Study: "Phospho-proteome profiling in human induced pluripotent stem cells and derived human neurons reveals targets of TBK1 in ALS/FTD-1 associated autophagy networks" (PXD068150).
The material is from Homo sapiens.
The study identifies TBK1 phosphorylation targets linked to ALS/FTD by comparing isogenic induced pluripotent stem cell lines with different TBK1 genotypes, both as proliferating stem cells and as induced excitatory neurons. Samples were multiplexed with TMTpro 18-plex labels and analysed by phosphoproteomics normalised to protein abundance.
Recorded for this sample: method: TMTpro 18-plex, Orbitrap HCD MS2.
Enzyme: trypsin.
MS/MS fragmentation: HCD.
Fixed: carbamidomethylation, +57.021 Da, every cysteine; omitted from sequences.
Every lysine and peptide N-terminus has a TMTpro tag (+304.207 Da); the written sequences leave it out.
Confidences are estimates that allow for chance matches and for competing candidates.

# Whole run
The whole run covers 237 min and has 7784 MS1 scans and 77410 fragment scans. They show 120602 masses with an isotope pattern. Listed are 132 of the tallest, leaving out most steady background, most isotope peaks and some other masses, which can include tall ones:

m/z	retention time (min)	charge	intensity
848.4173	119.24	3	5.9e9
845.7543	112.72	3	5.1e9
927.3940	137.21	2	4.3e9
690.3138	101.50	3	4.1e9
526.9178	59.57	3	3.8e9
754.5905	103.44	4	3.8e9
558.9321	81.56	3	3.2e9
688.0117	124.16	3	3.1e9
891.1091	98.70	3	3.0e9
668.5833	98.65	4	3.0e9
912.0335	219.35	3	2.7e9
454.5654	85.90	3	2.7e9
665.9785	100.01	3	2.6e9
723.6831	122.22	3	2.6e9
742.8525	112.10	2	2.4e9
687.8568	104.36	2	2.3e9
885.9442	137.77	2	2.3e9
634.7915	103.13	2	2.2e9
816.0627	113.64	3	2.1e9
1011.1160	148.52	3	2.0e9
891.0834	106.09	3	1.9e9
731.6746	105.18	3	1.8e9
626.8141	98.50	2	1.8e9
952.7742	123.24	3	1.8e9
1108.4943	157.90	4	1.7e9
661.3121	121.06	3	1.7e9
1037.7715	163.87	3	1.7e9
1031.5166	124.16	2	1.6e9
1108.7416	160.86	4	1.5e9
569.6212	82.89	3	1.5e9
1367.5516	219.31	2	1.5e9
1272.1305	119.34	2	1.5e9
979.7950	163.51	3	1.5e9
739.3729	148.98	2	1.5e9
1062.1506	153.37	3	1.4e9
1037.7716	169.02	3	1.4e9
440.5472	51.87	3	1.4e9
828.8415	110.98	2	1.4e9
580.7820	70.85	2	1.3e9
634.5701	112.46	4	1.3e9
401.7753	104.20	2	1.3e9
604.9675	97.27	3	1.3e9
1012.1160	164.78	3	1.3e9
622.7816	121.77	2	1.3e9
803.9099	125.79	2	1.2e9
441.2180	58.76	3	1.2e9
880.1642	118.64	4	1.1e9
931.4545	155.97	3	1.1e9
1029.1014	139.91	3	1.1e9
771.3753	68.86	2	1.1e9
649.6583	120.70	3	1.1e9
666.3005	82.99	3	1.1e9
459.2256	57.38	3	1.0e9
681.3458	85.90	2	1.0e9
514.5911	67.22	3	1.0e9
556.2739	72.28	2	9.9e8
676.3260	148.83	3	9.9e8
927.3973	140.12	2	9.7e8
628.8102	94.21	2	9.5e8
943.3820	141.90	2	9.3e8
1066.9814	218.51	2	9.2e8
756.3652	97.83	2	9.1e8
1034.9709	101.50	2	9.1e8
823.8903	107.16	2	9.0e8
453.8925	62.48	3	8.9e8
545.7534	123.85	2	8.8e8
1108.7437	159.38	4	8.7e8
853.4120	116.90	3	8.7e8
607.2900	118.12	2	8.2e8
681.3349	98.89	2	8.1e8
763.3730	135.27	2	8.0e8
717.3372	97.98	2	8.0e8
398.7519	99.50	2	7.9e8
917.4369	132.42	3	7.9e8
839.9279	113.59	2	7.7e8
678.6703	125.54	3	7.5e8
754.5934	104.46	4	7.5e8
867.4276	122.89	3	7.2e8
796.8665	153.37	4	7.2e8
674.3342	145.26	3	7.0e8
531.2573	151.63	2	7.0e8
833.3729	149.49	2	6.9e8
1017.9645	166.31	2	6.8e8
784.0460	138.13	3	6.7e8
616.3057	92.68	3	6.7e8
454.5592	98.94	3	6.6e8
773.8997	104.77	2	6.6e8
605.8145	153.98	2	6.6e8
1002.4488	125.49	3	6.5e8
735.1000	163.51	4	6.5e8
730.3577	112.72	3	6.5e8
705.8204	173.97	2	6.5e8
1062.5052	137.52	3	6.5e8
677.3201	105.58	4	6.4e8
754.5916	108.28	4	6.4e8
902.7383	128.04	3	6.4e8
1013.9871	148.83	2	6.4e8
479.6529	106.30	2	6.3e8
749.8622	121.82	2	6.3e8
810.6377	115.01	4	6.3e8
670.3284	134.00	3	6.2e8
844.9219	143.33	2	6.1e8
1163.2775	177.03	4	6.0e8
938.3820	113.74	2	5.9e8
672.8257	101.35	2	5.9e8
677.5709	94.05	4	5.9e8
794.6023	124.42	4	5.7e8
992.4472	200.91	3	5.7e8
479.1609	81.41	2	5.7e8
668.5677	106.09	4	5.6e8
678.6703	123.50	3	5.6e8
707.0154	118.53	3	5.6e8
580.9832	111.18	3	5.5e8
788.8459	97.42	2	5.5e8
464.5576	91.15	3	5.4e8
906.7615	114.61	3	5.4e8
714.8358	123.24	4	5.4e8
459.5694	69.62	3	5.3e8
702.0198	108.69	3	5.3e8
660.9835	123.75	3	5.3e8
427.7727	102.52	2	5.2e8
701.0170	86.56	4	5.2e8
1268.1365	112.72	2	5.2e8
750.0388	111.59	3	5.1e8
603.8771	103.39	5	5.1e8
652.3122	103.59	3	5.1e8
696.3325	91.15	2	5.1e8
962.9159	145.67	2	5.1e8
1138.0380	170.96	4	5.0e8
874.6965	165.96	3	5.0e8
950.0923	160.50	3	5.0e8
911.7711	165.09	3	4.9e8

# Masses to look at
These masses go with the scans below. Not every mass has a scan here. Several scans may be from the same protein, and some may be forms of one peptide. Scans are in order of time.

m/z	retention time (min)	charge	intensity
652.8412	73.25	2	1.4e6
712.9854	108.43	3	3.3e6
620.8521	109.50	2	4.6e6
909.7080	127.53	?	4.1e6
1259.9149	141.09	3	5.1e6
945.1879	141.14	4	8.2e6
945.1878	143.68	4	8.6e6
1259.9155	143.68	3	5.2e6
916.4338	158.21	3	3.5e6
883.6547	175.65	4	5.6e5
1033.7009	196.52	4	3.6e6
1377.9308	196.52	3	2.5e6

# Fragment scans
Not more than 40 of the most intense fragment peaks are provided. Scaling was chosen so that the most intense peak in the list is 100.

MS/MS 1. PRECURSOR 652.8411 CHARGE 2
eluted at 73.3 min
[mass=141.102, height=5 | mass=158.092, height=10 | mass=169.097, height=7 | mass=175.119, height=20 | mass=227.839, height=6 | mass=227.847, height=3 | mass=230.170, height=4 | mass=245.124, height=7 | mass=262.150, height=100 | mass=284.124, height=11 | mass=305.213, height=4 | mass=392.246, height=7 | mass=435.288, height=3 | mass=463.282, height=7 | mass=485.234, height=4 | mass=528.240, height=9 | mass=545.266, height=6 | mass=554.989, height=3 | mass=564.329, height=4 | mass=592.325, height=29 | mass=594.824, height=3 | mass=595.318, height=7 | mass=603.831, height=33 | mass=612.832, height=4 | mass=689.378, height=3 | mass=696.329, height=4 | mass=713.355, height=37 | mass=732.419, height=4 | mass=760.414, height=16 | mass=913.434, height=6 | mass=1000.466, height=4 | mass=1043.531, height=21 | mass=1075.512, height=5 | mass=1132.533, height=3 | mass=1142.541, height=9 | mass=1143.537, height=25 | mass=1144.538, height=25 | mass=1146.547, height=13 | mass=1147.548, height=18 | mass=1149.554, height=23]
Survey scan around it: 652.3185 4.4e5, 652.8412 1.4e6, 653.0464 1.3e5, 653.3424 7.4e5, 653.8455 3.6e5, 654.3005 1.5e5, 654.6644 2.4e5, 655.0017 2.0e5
First choice: SAEPAPADSR
Match probability: 99%
Protein: Zinc finger homeobox protein 2 (ZFHX2, Q9C0A1)
Assignments:
| m/z | ion |
|---|---|
| 141.102 | int(PA-CO) |
| 158.092 | y1-NH3 |
| 169.097 | int(PA) |
| 175.119 | y1 |
| 245.124 | y2-NH3 |
| 262.150 | y2 |
| 284.124 | int(PAD) |
| 305.213 | tag ion |
| 392.246 | b1 |
| 435.288 | a2 |
| 463.282 | b2 |
| 528.240 | y5-NH3 |
| 545.266 | y5 |
| 564.329 | a3 |
| 592.325 | b3 |
| 689.378 | b4 |
| 696.329 | y7-NH3 |
| 713.355 | y7 |
| 732.419 | a5 |
| 760.414 | b5 |
| 913.434 | y9 |
| 1043.531 | b8 |

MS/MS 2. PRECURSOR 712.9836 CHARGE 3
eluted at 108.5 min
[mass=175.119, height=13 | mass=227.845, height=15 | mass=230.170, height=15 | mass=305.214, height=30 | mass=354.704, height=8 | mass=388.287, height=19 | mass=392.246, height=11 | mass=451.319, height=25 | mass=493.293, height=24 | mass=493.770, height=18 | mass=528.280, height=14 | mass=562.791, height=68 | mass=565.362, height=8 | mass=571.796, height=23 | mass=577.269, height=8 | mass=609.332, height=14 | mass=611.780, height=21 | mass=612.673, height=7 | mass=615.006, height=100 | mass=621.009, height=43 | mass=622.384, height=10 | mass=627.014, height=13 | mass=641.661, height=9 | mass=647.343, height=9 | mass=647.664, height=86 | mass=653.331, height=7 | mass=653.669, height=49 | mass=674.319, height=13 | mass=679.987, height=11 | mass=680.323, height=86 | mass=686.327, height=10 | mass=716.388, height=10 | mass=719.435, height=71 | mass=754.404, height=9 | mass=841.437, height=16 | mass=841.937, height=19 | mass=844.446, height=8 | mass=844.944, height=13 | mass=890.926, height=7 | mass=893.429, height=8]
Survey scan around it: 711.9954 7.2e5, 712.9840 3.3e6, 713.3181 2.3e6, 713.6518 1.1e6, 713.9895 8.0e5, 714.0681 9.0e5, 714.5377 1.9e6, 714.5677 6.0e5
First choice: STPGS[Phospho]NRS[Phospho]S[Phospho]PGNK
Match probability: 90%
Next best: ST[Phospho]PGSNRS[Phospho]S[Phospho]PGNK, 5%
The site of the modification is ambiguous.
Protein: Isoform 4 of Zinc finger protein 185 (ZNF185, O15231-4) (or a close relative)
Assignments, assuming the first:
| m/z | ion |
|---|---|
| 305.214 | tag ion |
| 392.246 | b1 |
| 451.319 | y1 |
| 493.293 | b2 |
| 493.770 | b7-H3PO4 2+ |
| 565.362 | y2 |
| 577.269 | b8-H3PO4 2+ |
| 622.384 | y3 |
| 680.323 | precursor-H3PO4 3+ |
| 716.388 | b5-H3PO4 |
| 719.435 | y4 |

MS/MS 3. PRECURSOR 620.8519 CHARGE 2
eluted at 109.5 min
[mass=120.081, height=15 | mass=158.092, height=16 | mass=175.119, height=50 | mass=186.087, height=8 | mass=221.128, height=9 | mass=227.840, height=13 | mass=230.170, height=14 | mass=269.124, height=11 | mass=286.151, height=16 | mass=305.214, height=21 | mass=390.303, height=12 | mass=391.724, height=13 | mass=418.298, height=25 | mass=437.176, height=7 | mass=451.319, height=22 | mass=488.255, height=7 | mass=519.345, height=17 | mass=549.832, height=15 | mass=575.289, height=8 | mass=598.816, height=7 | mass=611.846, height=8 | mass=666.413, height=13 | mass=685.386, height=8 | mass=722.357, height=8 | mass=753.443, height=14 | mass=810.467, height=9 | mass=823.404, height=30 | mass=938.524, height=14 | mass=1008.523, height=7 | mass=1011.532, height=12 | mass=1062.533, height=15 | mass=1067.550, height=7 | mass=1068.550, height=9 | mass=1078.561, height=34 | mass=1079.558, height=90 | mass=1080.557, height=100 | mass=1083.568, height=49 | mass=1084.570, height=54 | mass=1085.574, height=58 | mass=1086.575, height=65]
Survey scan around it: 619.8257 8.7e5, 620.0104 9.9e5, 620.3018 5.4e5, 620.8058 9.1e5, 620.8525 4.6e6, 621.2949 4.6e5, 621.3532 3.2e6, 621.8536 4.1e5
First choice: ITFSGQQR
Match probability: 99%
Protein: Sortilin-related receptor (SORL1, Q92673)
Assignments:
| m/z | ion |
|---|---|
| 120.081 | imm. F |
| 158.092 | y1-NH3 |
| 175.119 | y1 |
| 286.151 | y2-NH3 |
| 305.214 | tag ion |
| 390.303 | a1 |
| 418.298 | b1 |
| 488.255 | y4 |
| 519.345 | b2 |
| 575.289 | y5 |
| 611.846 | precursor-H2O 2+ |
| 666.413 | b3 |
| 722.357 | y6 |
| 753.443 | b4 |
| 810.467 | b5 |
| 823.404 | y7 |
| 938.524 | b6 |

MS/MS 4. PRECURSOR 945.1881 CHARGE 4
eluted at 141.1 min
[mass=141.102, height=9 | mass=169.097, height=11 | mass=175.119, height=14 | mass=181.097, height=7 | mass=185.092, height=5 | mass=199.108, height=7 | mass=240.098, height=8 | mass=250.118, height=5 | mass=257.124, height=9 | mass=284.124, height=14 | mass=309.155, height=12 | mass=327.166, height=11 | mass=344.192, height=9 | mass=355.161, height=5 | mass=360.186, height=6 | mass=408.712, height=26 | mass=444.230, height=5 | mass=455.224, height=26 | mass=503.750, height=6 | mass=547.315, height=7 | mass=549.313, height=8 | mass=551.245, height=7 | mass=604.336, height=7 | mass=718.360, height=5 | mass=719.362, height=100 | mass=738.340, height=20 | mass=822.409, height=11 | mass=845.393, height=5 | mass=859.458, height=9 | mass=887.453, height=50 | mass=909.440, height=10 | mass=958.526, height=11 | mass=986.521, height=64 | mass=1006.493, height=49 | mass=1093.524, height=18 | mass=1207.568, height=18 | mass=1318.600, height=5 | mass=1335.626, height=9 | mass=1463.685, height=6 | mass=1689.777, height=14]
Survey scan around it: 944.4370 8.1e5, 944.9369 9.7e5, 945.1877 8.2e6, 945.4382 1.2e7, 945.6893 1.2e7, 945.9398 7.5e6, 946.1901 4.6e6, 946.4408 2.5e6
First choice: GGQGDPAVPTQQPADPST[Phospho]PEQQNSPSGSEQFVR
Match probability: 45%
Next best: GGQGDPAVPTQQPADPS[Phospho]TPEQQNSPSGSEQFVR, 25%; GGQGDPAVPT[Phospho]QQPADPSTPEQQNSPSGSEQFVR, 20%
The site of the modification is ambiguous.
Protein: Isoform 4 of Zinc finger protein 185 (ZNF185, O15231-4) (or a close relative)
Assignments, assuming the first:
| m/z | ion |
|---|---|
| 141.102 | int(PA-CO) |
| 169.097 | int(PA) |
| 175.119 | y1 |
| 181.097 | int(PT-H2O) |
| 185.092 | int(PS) |
| 199.108 | int(PT) |
| 257.124 | int(QQ) |
| 284.124 | int(DPA) |
| 309.155 | int(PTQ-H2O) |
| 327.166 | int(PTQ) |
| 355.161 | int(PEQ) |
| 455.224 | y8 2+ |
| 503.750 | y9 2+ |
| 547.315 | b3 |
| 549.313 | y4 |
| 604.336 | b4 |
| 719.362 | b5 |
| 822.409 | y7 |
| 845.393 | y15 2+ |
| 859.458 | a7 |
| 887.453 | b7 |
| 909.440 | y8 |
| 958.526 | a8 |
| 986.521 | b8 |
| 1006.493 | y9 |
| 1093.524 | y10 |
| 1207.568 | y11 |
| 1318.600 | y12-NH3 |
| 1335.626 | y12 |
| 1463.685 | y13 |
| 1689.777 | y15 |

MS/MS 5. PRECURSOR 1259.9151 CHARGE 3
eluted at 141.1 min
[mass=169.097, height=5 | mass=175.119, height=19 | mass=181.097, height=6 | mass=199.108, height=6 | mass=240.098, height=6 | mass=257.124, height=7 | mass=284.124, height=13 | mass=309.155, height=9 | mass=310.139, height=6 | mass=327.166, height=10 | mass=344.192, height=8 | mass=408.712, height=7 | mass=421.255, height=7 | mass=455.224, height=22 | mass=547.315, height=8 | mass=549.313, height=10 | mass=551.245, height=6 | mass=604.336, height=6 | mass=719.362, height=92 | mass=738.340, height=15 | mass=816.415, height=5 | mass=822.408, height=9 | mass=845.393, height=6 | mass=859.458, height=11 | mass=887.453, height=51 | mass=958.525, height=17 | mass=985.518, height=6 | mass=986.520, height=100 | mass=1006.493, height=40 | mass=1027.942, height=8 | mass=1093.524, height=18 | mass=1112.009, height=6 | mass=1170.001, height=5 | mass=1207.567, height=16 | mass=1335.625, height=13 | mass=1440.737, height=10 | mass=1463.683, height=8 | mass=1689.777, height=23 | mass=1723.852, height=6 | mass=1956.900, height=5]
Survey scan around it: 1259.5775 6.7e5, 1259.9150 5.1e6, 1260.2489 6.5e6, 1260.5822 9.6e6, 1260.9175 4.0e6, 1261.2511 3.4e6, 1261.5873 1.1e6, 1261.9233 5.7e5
First choice: GGQGDPAVPTQQPADPST[Phospho]PEQQNSPSGSEQFVR
Match probability: 75%
Next best: GGQGDPAVPTQQPADPS[Phospho]TPEQQNSPSGSEQFVR, 25%
The site of the modification is ambiguous.
Protein: Isoform 4 of Zinc finger protein 185 (ZNF185, O15231-4) (or a close relative)
Assignments, assuming the first:
| m/z | ion |
|---|---|
| 169.097 | int(PA) |
| 175.119 | y1 |
| 181.097 | int(PT-H2O) |
| 199.108 | int(PT) |
| 257.124 | int(QQ) |
| 284.124 | int(DPA) |
| 309.155 | int(PTQ-H2O) |
| 327.166 | int(PTQ) |
| 421.255 | y3 |
| 455.224 | y8 2+ |
| 547.315 | b3 |
| 549.313 | y4 |
| 604.336 | b4 |
| 719.362 | b5 |
| 816.415 | b6 |
| 822.408 | y7 |
| 845.393 | y15 2+ |
| 859.458 | a7 |
| 887.453 | b7 |
| 958.525 | a8 |
| 986.520 | b8 |
| 1006.493 | y9 |
| 1027.942 | y18 2+ |
| 1093.524 | y10 |
| 1207.567 | y11 |
| 1335.625 | y12 |
| 1440.737 | b12 |
| 1463.683 | y13 |
| 1689.777 | y15 |
| 1723.852 | b15 |
| 1956.900 | y18-H3PO4 |

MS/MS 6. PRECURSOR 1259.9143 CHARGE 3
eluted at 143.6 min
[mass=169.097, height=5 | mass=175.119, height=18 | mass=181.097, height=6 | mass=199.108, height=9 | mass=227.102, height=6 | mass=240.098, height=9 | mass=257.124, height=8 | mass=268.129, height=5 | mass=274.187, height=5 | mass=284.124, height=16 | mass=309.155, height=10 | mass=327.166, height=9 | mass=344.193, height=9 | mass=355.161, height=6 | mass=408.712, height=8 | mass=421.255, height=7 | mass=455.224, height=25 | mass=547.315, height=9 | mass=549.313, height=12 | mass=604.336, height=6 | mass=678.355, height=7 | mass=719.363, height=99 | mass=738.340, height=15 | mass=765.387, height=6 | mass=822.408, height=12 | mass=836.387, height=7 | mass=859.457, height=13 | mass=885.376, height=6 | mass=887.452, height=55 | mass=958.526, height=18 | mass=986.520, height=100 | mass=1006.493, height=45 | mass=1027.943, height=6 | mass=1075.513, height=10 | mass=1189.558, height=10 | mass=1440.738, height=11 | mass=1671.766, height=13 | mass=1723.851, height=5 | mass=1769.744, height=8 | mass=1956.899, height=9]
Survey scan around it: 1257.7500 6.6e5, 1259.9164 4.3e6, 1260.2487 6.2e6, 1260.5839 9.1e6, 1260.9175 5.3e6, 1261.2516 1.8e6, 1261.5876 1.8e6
First choice: GGQGDPAVPTQQPADPSTPEQQNS[Phospho]PSGSEQFVR
Match probability: 99%
Protein: Isoform 4 of Zinc finger protein 185 (ZNF185, O15231-4) (or a close relative)
Assignments:
| m/z | ion |
|---|---|
| 169.097 | int(PA) |
| 175.119 | y1 |
| 181.097 | int(PT-H2O) |
| 199.108 | int(PT) |
| 227.102 | int(PE) |
| 257.124 | int(QQ) |
| 274.187 | y2 |
| 284.124 | int(DPA) |
| 309.155 | int(PTQ-H2O) |
| 327.166 | int(PTQ) |
| 355.161 | int(PEQ) |
| 421.255 | y3 |
| 455.224 | y8 2+ |
| 547.315 | b3 |
| 549.313 | y4 |
| 604.336 | b4 |
| 678.355 | y5 |
| 719.363 | b5 |
| 765.387 | y6 |
| 822.408 | y7 |
| 836.387 | y15-H3PO4 2+ |
| 859.457 | a7 |
| 885.376 | y15 2+ |
| 887.452 | b7 |
| 958.526 | a8 |
| 986.520 | b8 |
| 1006.493 | y9 |
| 1027.943 | y18 2+ |
| 1075.513 | y10-H3PO4 |
| 1189.558 | y11-H3PO4 |
| 1440.738 | b12 |
| 1671.766 | y15-H3PO4 |
| 1723.851 | b15 |
| 1769.744 | y15 |
| 1956.899 | y18-H3PO4 |

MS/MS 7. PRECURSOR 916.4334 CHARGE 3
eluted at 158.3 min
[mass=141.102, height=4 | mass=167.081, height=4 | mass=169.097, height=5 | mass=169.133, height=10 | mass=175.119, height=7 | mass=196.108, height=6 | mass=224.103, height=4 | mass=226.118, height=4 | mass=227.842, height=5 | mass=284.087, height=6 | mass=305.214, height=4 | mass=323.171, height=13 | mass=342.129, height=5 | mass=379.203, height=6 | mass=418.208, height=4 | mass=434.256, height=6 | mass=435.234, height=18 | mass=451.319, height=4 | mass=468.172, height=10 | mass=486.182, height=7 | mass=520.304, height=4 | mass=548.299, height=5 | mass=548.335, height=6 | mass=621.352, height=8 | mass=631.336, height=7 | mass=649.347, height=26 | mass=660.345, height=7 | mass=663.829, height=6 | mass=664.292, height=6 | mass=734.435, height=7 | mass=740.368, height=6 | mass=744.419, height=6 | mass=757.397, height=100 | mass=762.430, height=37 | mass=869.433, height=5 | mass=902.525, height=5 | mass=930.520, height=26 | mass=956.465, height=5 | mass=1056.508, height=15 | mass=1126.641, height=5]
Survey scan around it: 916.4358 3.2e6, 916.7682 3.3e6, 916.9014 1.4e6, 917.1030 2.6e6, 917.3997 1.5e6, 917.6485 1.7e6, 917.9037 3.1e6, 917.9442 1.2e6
First choice: EGGTLPAPVGS[Phospho]PEDPSDPPQPYR
Match probability: 99%
Protein: Zinc finger homeobox protein 2 (ZFHX2, Q9C0A1)
Assignments:
| m/z | ion |
|---|---|
| 141.102 | int(PA-CO) |
| 169.097 | int(PA) |
| 175.119 | y1 |
| 226.118 | int(PQ) |
| 305.214 | tag ion |
| 323.171 | int(PPQ) |
| 342.129 | int(PED) |
| 379.203 | y6 2+ |
| 418.208 | y3-NH3 |
| 434.256 | b1 |
| 435.234 | y3 |
| 520.304 | a3 |
| 548.299 | b3 |
| 621.352 | a4 |
| 631.336 | b4-H2O |
| 649.347 | b4 |
| 660.345 | y5 |
| 734.435 | a5 |
| 740.368 | y6-NH3 |
| 744.419 | b5-H2O |
| 757.397 | y6 |
| 762.430 | b5 |
| 902.525 | a7 |
| 930.520 | b7 |
| 1056.508 | y9 |
| 1126.641 | b9 |

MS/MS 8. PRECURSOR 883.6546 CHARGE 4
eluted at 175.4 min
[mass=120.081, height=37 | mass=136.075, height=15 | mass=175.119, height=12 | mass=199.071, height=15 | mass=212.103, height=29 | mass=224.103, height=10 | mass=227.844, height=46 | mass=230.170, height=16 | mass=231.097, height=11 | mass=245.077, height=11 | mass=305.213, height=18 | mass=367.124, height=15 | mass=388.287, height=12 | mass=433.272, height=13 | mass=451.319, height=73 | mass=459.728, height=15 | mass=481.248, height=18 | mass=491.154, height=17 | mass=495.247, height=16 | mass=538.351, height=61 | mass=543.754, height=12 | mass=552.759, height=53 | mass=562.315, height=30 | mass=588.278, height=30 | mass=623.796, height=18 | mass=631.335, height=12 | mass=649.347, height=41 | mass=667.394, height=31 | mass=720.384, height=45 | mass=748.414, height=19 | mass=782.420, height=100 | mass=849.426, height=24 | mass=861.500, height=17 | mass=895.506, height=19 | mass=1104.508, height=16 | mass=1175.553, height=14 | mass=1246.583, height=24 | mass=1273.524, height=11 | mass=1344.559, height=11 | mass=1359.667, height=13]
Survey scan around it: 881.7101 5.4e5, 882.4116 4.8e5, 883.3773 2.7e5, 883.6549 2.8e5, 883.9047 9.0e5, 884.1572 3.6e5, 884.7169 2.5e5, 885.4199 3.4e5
First choice: GAESAES[Phospho]ADAAIM[Oxidation]NNDPNFTETIDESK
Match probability: 99%
Protein: Contactin-associated protein-like 2 (CNTNAP2, Q9UHC6)
Assignments:
| m/z | ion |
|---|---|
| 120.081 | imm. F |
| 212.103 | int(PN) |
| 231.097 | int(TE) |
| 245.077 | int(DE) |
| 305.213 | tag ion |
| 433.272 | b2 |
| 451.319 | y1 |
| 491.154 | int(M[Oxidation]NND) |
| 538.351 | y2 |
| 562.315 | b3 |
| 631.335 | b4-H2O |
| 649.347 | b4 |
| 667.394 | y3 |
| 720.384 | b5 |
| 782.420 | y4 |
| 849.426 | b6 |
| 895.506 | y5 |
| 1104.508 | b9-H3PO4 |
| 1175.553 | b10-H3PO4 |
| 1246.583 | b11-H3PO4 |
| 1273.524 | b10 |
| 1344.559 | b11 |
| 1359.667 | b12-H3PO4 |

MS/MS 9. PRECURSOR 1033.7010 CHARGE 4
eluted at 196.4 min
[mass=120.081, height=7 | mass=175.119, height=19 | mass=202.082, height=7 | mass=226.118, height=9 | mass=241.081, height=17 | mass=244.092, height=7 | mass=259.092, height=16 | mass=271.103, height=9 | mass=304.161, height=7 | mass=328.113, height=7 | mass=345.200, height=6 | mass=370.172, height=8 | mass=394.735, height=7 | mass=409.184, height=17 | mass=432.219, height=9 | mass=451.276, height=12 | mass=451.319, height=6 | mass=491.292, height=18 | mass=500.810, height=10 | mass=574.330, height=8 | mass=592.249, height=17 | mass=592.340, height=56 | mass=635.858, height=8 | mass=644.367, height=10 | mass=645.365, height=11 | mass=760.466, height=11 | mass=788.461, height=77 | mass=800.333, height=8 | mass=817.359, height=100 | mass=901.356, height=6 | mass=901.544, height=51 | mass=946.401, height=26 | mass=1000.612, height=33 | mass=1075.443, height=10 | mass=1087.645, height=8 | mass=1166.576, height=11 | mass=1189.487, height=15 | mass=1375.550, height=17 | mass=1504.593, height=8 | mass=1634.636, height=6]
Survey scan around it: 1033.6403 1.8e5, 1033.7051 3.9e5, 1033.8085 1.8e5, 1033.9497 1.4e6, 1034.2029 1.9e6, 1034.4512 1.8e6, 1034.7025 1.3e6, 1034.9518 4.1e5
First choice: WTPVIVSNS[Phospho]VVSEEEEEEAEEGENEEPQCQER
Match probability: 85%
Next best: WTPVIVSNSVVS[Phospho]EEEEEEAEEGENEEPQCQER, 10%; WTPVIVS[Phospho]NSVVSEEEEEEAEEGENEEPQCQER, 5%
The site of the modification is ambiguous.
Protein: Histone acetyltransferase KAT6A (KAT6A, Q92794)
Assignments, assuming the first:
| m/z | ion |
|---|---|
| 175.119 | y1 |
| 202.082 | int(SN) |
| 226.118 | int(PQ) |
| 241.081 | int(EE-H2O) |
| 244.092 | int(EN) |
| 259.092 | int(EE) |
| 304.161 | y2 |
| 409.184 | y6 2+ |
| 432.219 | y3 |
| 491.292 | b1 |
| 574.330 | b2-H2O |
| 592.249 | y4 |
| 592.340 | b2 |
| 760.466 | a4 |
| 788.461 | b4 |
| 800.333 | y6-NH3 |
| 817.359 | y6 |
| 901.544 | b5 |
| 946.401 | y7 |
| 1000.612 | b6 |
| 1075.443 | y8 |
| 1087.645 | b7 |
| 1189.487 | y9 |
| 1375.550 | y11 |
| 1504.593 | y12 |

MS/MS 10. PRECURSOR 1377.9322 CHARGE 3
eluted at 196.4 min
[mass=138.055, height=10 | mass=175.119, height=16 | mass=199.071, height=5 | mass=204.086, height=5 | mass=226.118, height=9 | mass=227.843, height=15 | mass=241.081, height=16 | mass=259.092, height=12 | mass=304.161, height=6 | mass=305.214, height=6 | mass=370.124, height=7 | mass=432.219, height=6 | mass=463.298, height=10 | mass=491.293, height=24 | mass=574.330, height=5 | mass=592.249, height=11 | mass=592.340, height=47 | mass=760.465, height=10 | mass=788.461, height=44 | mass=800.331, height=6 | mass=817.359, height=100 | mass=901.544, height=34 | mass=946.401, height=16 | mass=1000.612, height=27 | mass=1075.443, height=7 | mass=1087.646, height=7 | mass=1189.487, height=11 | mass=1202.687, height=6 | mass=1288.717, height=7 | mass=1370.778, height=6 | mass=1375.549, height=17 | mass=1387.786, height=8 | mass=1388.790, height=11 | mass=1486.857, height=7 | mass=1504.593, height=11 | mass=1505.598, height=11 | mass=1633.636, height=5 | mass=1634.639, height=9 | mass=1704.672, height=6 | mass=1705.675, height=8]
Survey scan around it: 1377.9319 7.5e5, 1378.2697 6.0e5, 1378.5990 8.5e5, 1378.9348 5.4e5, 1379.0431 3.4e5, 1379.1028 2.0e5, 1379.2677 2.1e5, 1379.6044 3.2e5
Same neutral mass as scan 9, at another charge and at about the same time. A modification may sit on another residue here, which would move the fragments between the two sites. The peaks in common include scan 9's y3, y4, y6, y7, y8, y9, y11 and y12.
First choice: WTPVIVSNSVVS[Phospho]EEEEEEAEEGENEEPQCQER
Match probability: 99%
Protein: Histone acetyltransferase KAT6A (KAT6A, Q92794)
Assignments:
| m/z | ion |
|---|---|
| 175.119 | y1 |
| 226.118 | int(PQ) |
| 241.081 | int(EE-H2O) |
| 259.092 | int(EE) |
| 304.161 | y2 |
| 305.214 | tag ion |
| 432.219 | y3 |
| 463.298 | a1 |
| 491.293 | b1 |
| 574.330 | b2-H2O |
| 592.249 | y4 |
| 592.340 | b2 |
| 760.465 | a4 |
| 788.461 | b4 |
| 800.331 | y6-NH3 |
| 817.359 | y6 |
| 901.544 | b5 |
| 946.401 | y7 |
| 1000.612 | b6 |
| 1075.443 | y8 |
| 1087.646 | b7 |
| 1189.487 | y9 |
| 1288.717 | b9 |
| 1375.549 | y11 |
| 1387.786 | b10 |
| 1388.790 | b10 isotope |
| 1486.857 | b11 |
| 1504.593 | y12 |
| 1505.598 | y12 isotope |
| 1633.636 | y13 |
| 1634.639 | y13 isotope |
| 1704.672 | y14 |
| 1705.675 | y14 isotope |

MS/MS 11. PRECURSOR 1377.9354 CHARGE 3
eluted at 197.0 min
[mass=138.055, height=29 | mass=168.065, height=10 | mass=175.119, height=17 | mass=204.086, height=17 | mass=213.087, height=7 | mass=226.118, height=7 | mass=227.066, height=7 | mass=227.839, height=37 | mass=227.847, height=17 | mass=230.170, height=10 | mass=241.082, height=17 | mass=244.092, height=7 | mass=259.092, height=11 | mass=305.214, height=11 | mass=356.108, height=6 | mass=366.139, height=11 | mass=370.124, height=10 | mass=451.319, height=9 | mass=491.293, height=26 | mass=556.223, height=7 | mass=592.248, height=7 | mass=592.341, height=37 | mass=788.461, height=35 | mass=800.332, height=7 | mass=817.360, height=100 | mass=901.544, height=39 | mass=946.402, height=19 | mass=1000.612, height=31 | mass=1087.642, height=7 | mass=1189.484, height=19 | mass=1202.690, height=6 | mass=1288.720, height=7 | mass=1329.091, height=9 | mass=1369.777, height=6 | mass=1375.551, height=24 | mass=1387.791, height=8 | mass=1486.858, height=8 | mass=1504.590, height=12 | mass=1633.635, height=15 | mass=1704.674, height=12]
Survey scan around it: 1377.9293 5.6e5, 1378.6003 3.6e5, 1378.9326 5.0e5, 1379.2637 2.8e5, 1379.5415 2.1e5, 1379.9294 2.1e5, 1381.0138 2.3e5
The same neutral mass as scan 9, in a different charge state. A modification may sit on another residue here, which would move the fragments between the two sites. The peaks in common include scan 9's b7, y1, y4, y6, y7, y9, y11 and y12.
First choice: WTPVIVSNSVVS[Phospho]EEEEEEAEEGENEEPQCQER
Match probability: 99%
Protein: Histone acetyltransferase KAT6A (KAT6A, Q92794)
Assignments:
| m/z | ion |
|---|---|
| 175.119 | y1 |
| 226.118 | int(PQ) |
| 241.082 | int(EE-H2O) |
| 244.092 | int(EN) |
| 259.092 | int(EE) |
| 305.214 | tag ion |
| 366.139 | int(VVS[Phospho]) |
| 491.293 | b1 |
| 592.248 | y4 |
| 592.341 | b2 |
| 788.461 | b4 |
| 800.332 | y6-NH3 |
| 817.360 | y6 |
| 901.544 | b5 |
| 946.402 | y7 |
| 1000.612 | b6 |
| 1087.642 | b7 |
| 1189.484 | y9 |
| 1288.720 | b9 |
| 1369.777 | b10-H2O |
| 1375.551 | y11 |
| 1387.791 | b10 |
| 1486.858 | b11 |
| 1504.590 | y12 |
| 1633.635 | y13 |
| 1704.674 | y14 |

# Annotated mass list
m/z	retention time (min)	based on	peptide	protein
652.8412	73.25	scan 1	SAEPAPADSR	ZFHX2
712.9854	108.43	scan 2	STPGS[Phospho]NRS[Phospho]S[Phospho]PGNK (site uncertain)	ZNF185 (or a close relative)
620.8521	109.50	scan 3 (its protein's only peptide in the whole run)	ITFSGQQR	SORL1 (rests on one peptide)
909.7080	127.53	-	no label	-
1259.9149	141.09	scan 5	GGQGDPAVPTQQPADPST[Phospho]PEQQNSPSGSEQFVR (site uncertain)	ZNF185 (or a close relative)
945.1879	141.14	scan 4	GGQGDPAVPTQQPADPST[Phospho]PEQQNSPSGSEQFVR (site uncertain)	ZNF185 (or a close relative)
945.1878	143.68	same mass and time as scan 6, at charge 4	GGQGDPAVPTQQPADPSTPEQQNS[Phospho]PSGSEQFVR	ZNF185 (or a close relative)
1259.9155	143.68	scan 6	GGQGDPAVPTQQPADPSTPEQQNS[Phospho]PSGSEQFVR	ZNF185 (or a close relative)
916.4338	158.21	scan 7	EGGTLPAPVGS[Phospho]PEDPSDPPQPYR	ZFHX2
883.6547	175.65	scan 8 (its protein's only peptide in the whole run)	GAESAES[Phospho]ADAAIM[Oxidation]NNDPNFTETIDESK	CNTNAP2 (rests on one peptide)
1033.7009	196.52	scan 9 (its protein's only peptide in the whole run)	WTPVIVSNS[Phospho]VVSEEEEEEAEEGENEEPQCQER (site uncertain)	KAT6A (rests on one peptide)
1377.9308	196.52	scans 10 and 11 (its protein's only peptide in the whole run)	WTPVIVSNSVVS[Phospho]EEEEEEAEEGENEEPQCQER	KAT6A (rests on one peptide)

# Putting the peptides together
- Scans 1 and 7: 2 peptides of Zinc finger homeobox protein 2 (ZFHX2, Q9C0A1). These scans cover residues 398-420 and 1159-1168 of its 2572 residues.
- Scans 2, 4, 5 and 6: 2 peptides of Isoform 4 of Zinc finger protein 185 (ZNF185, O15231-4). These scans cover residues 240-252 and 437-469 of its 630 residues. Each could also come from a close relative.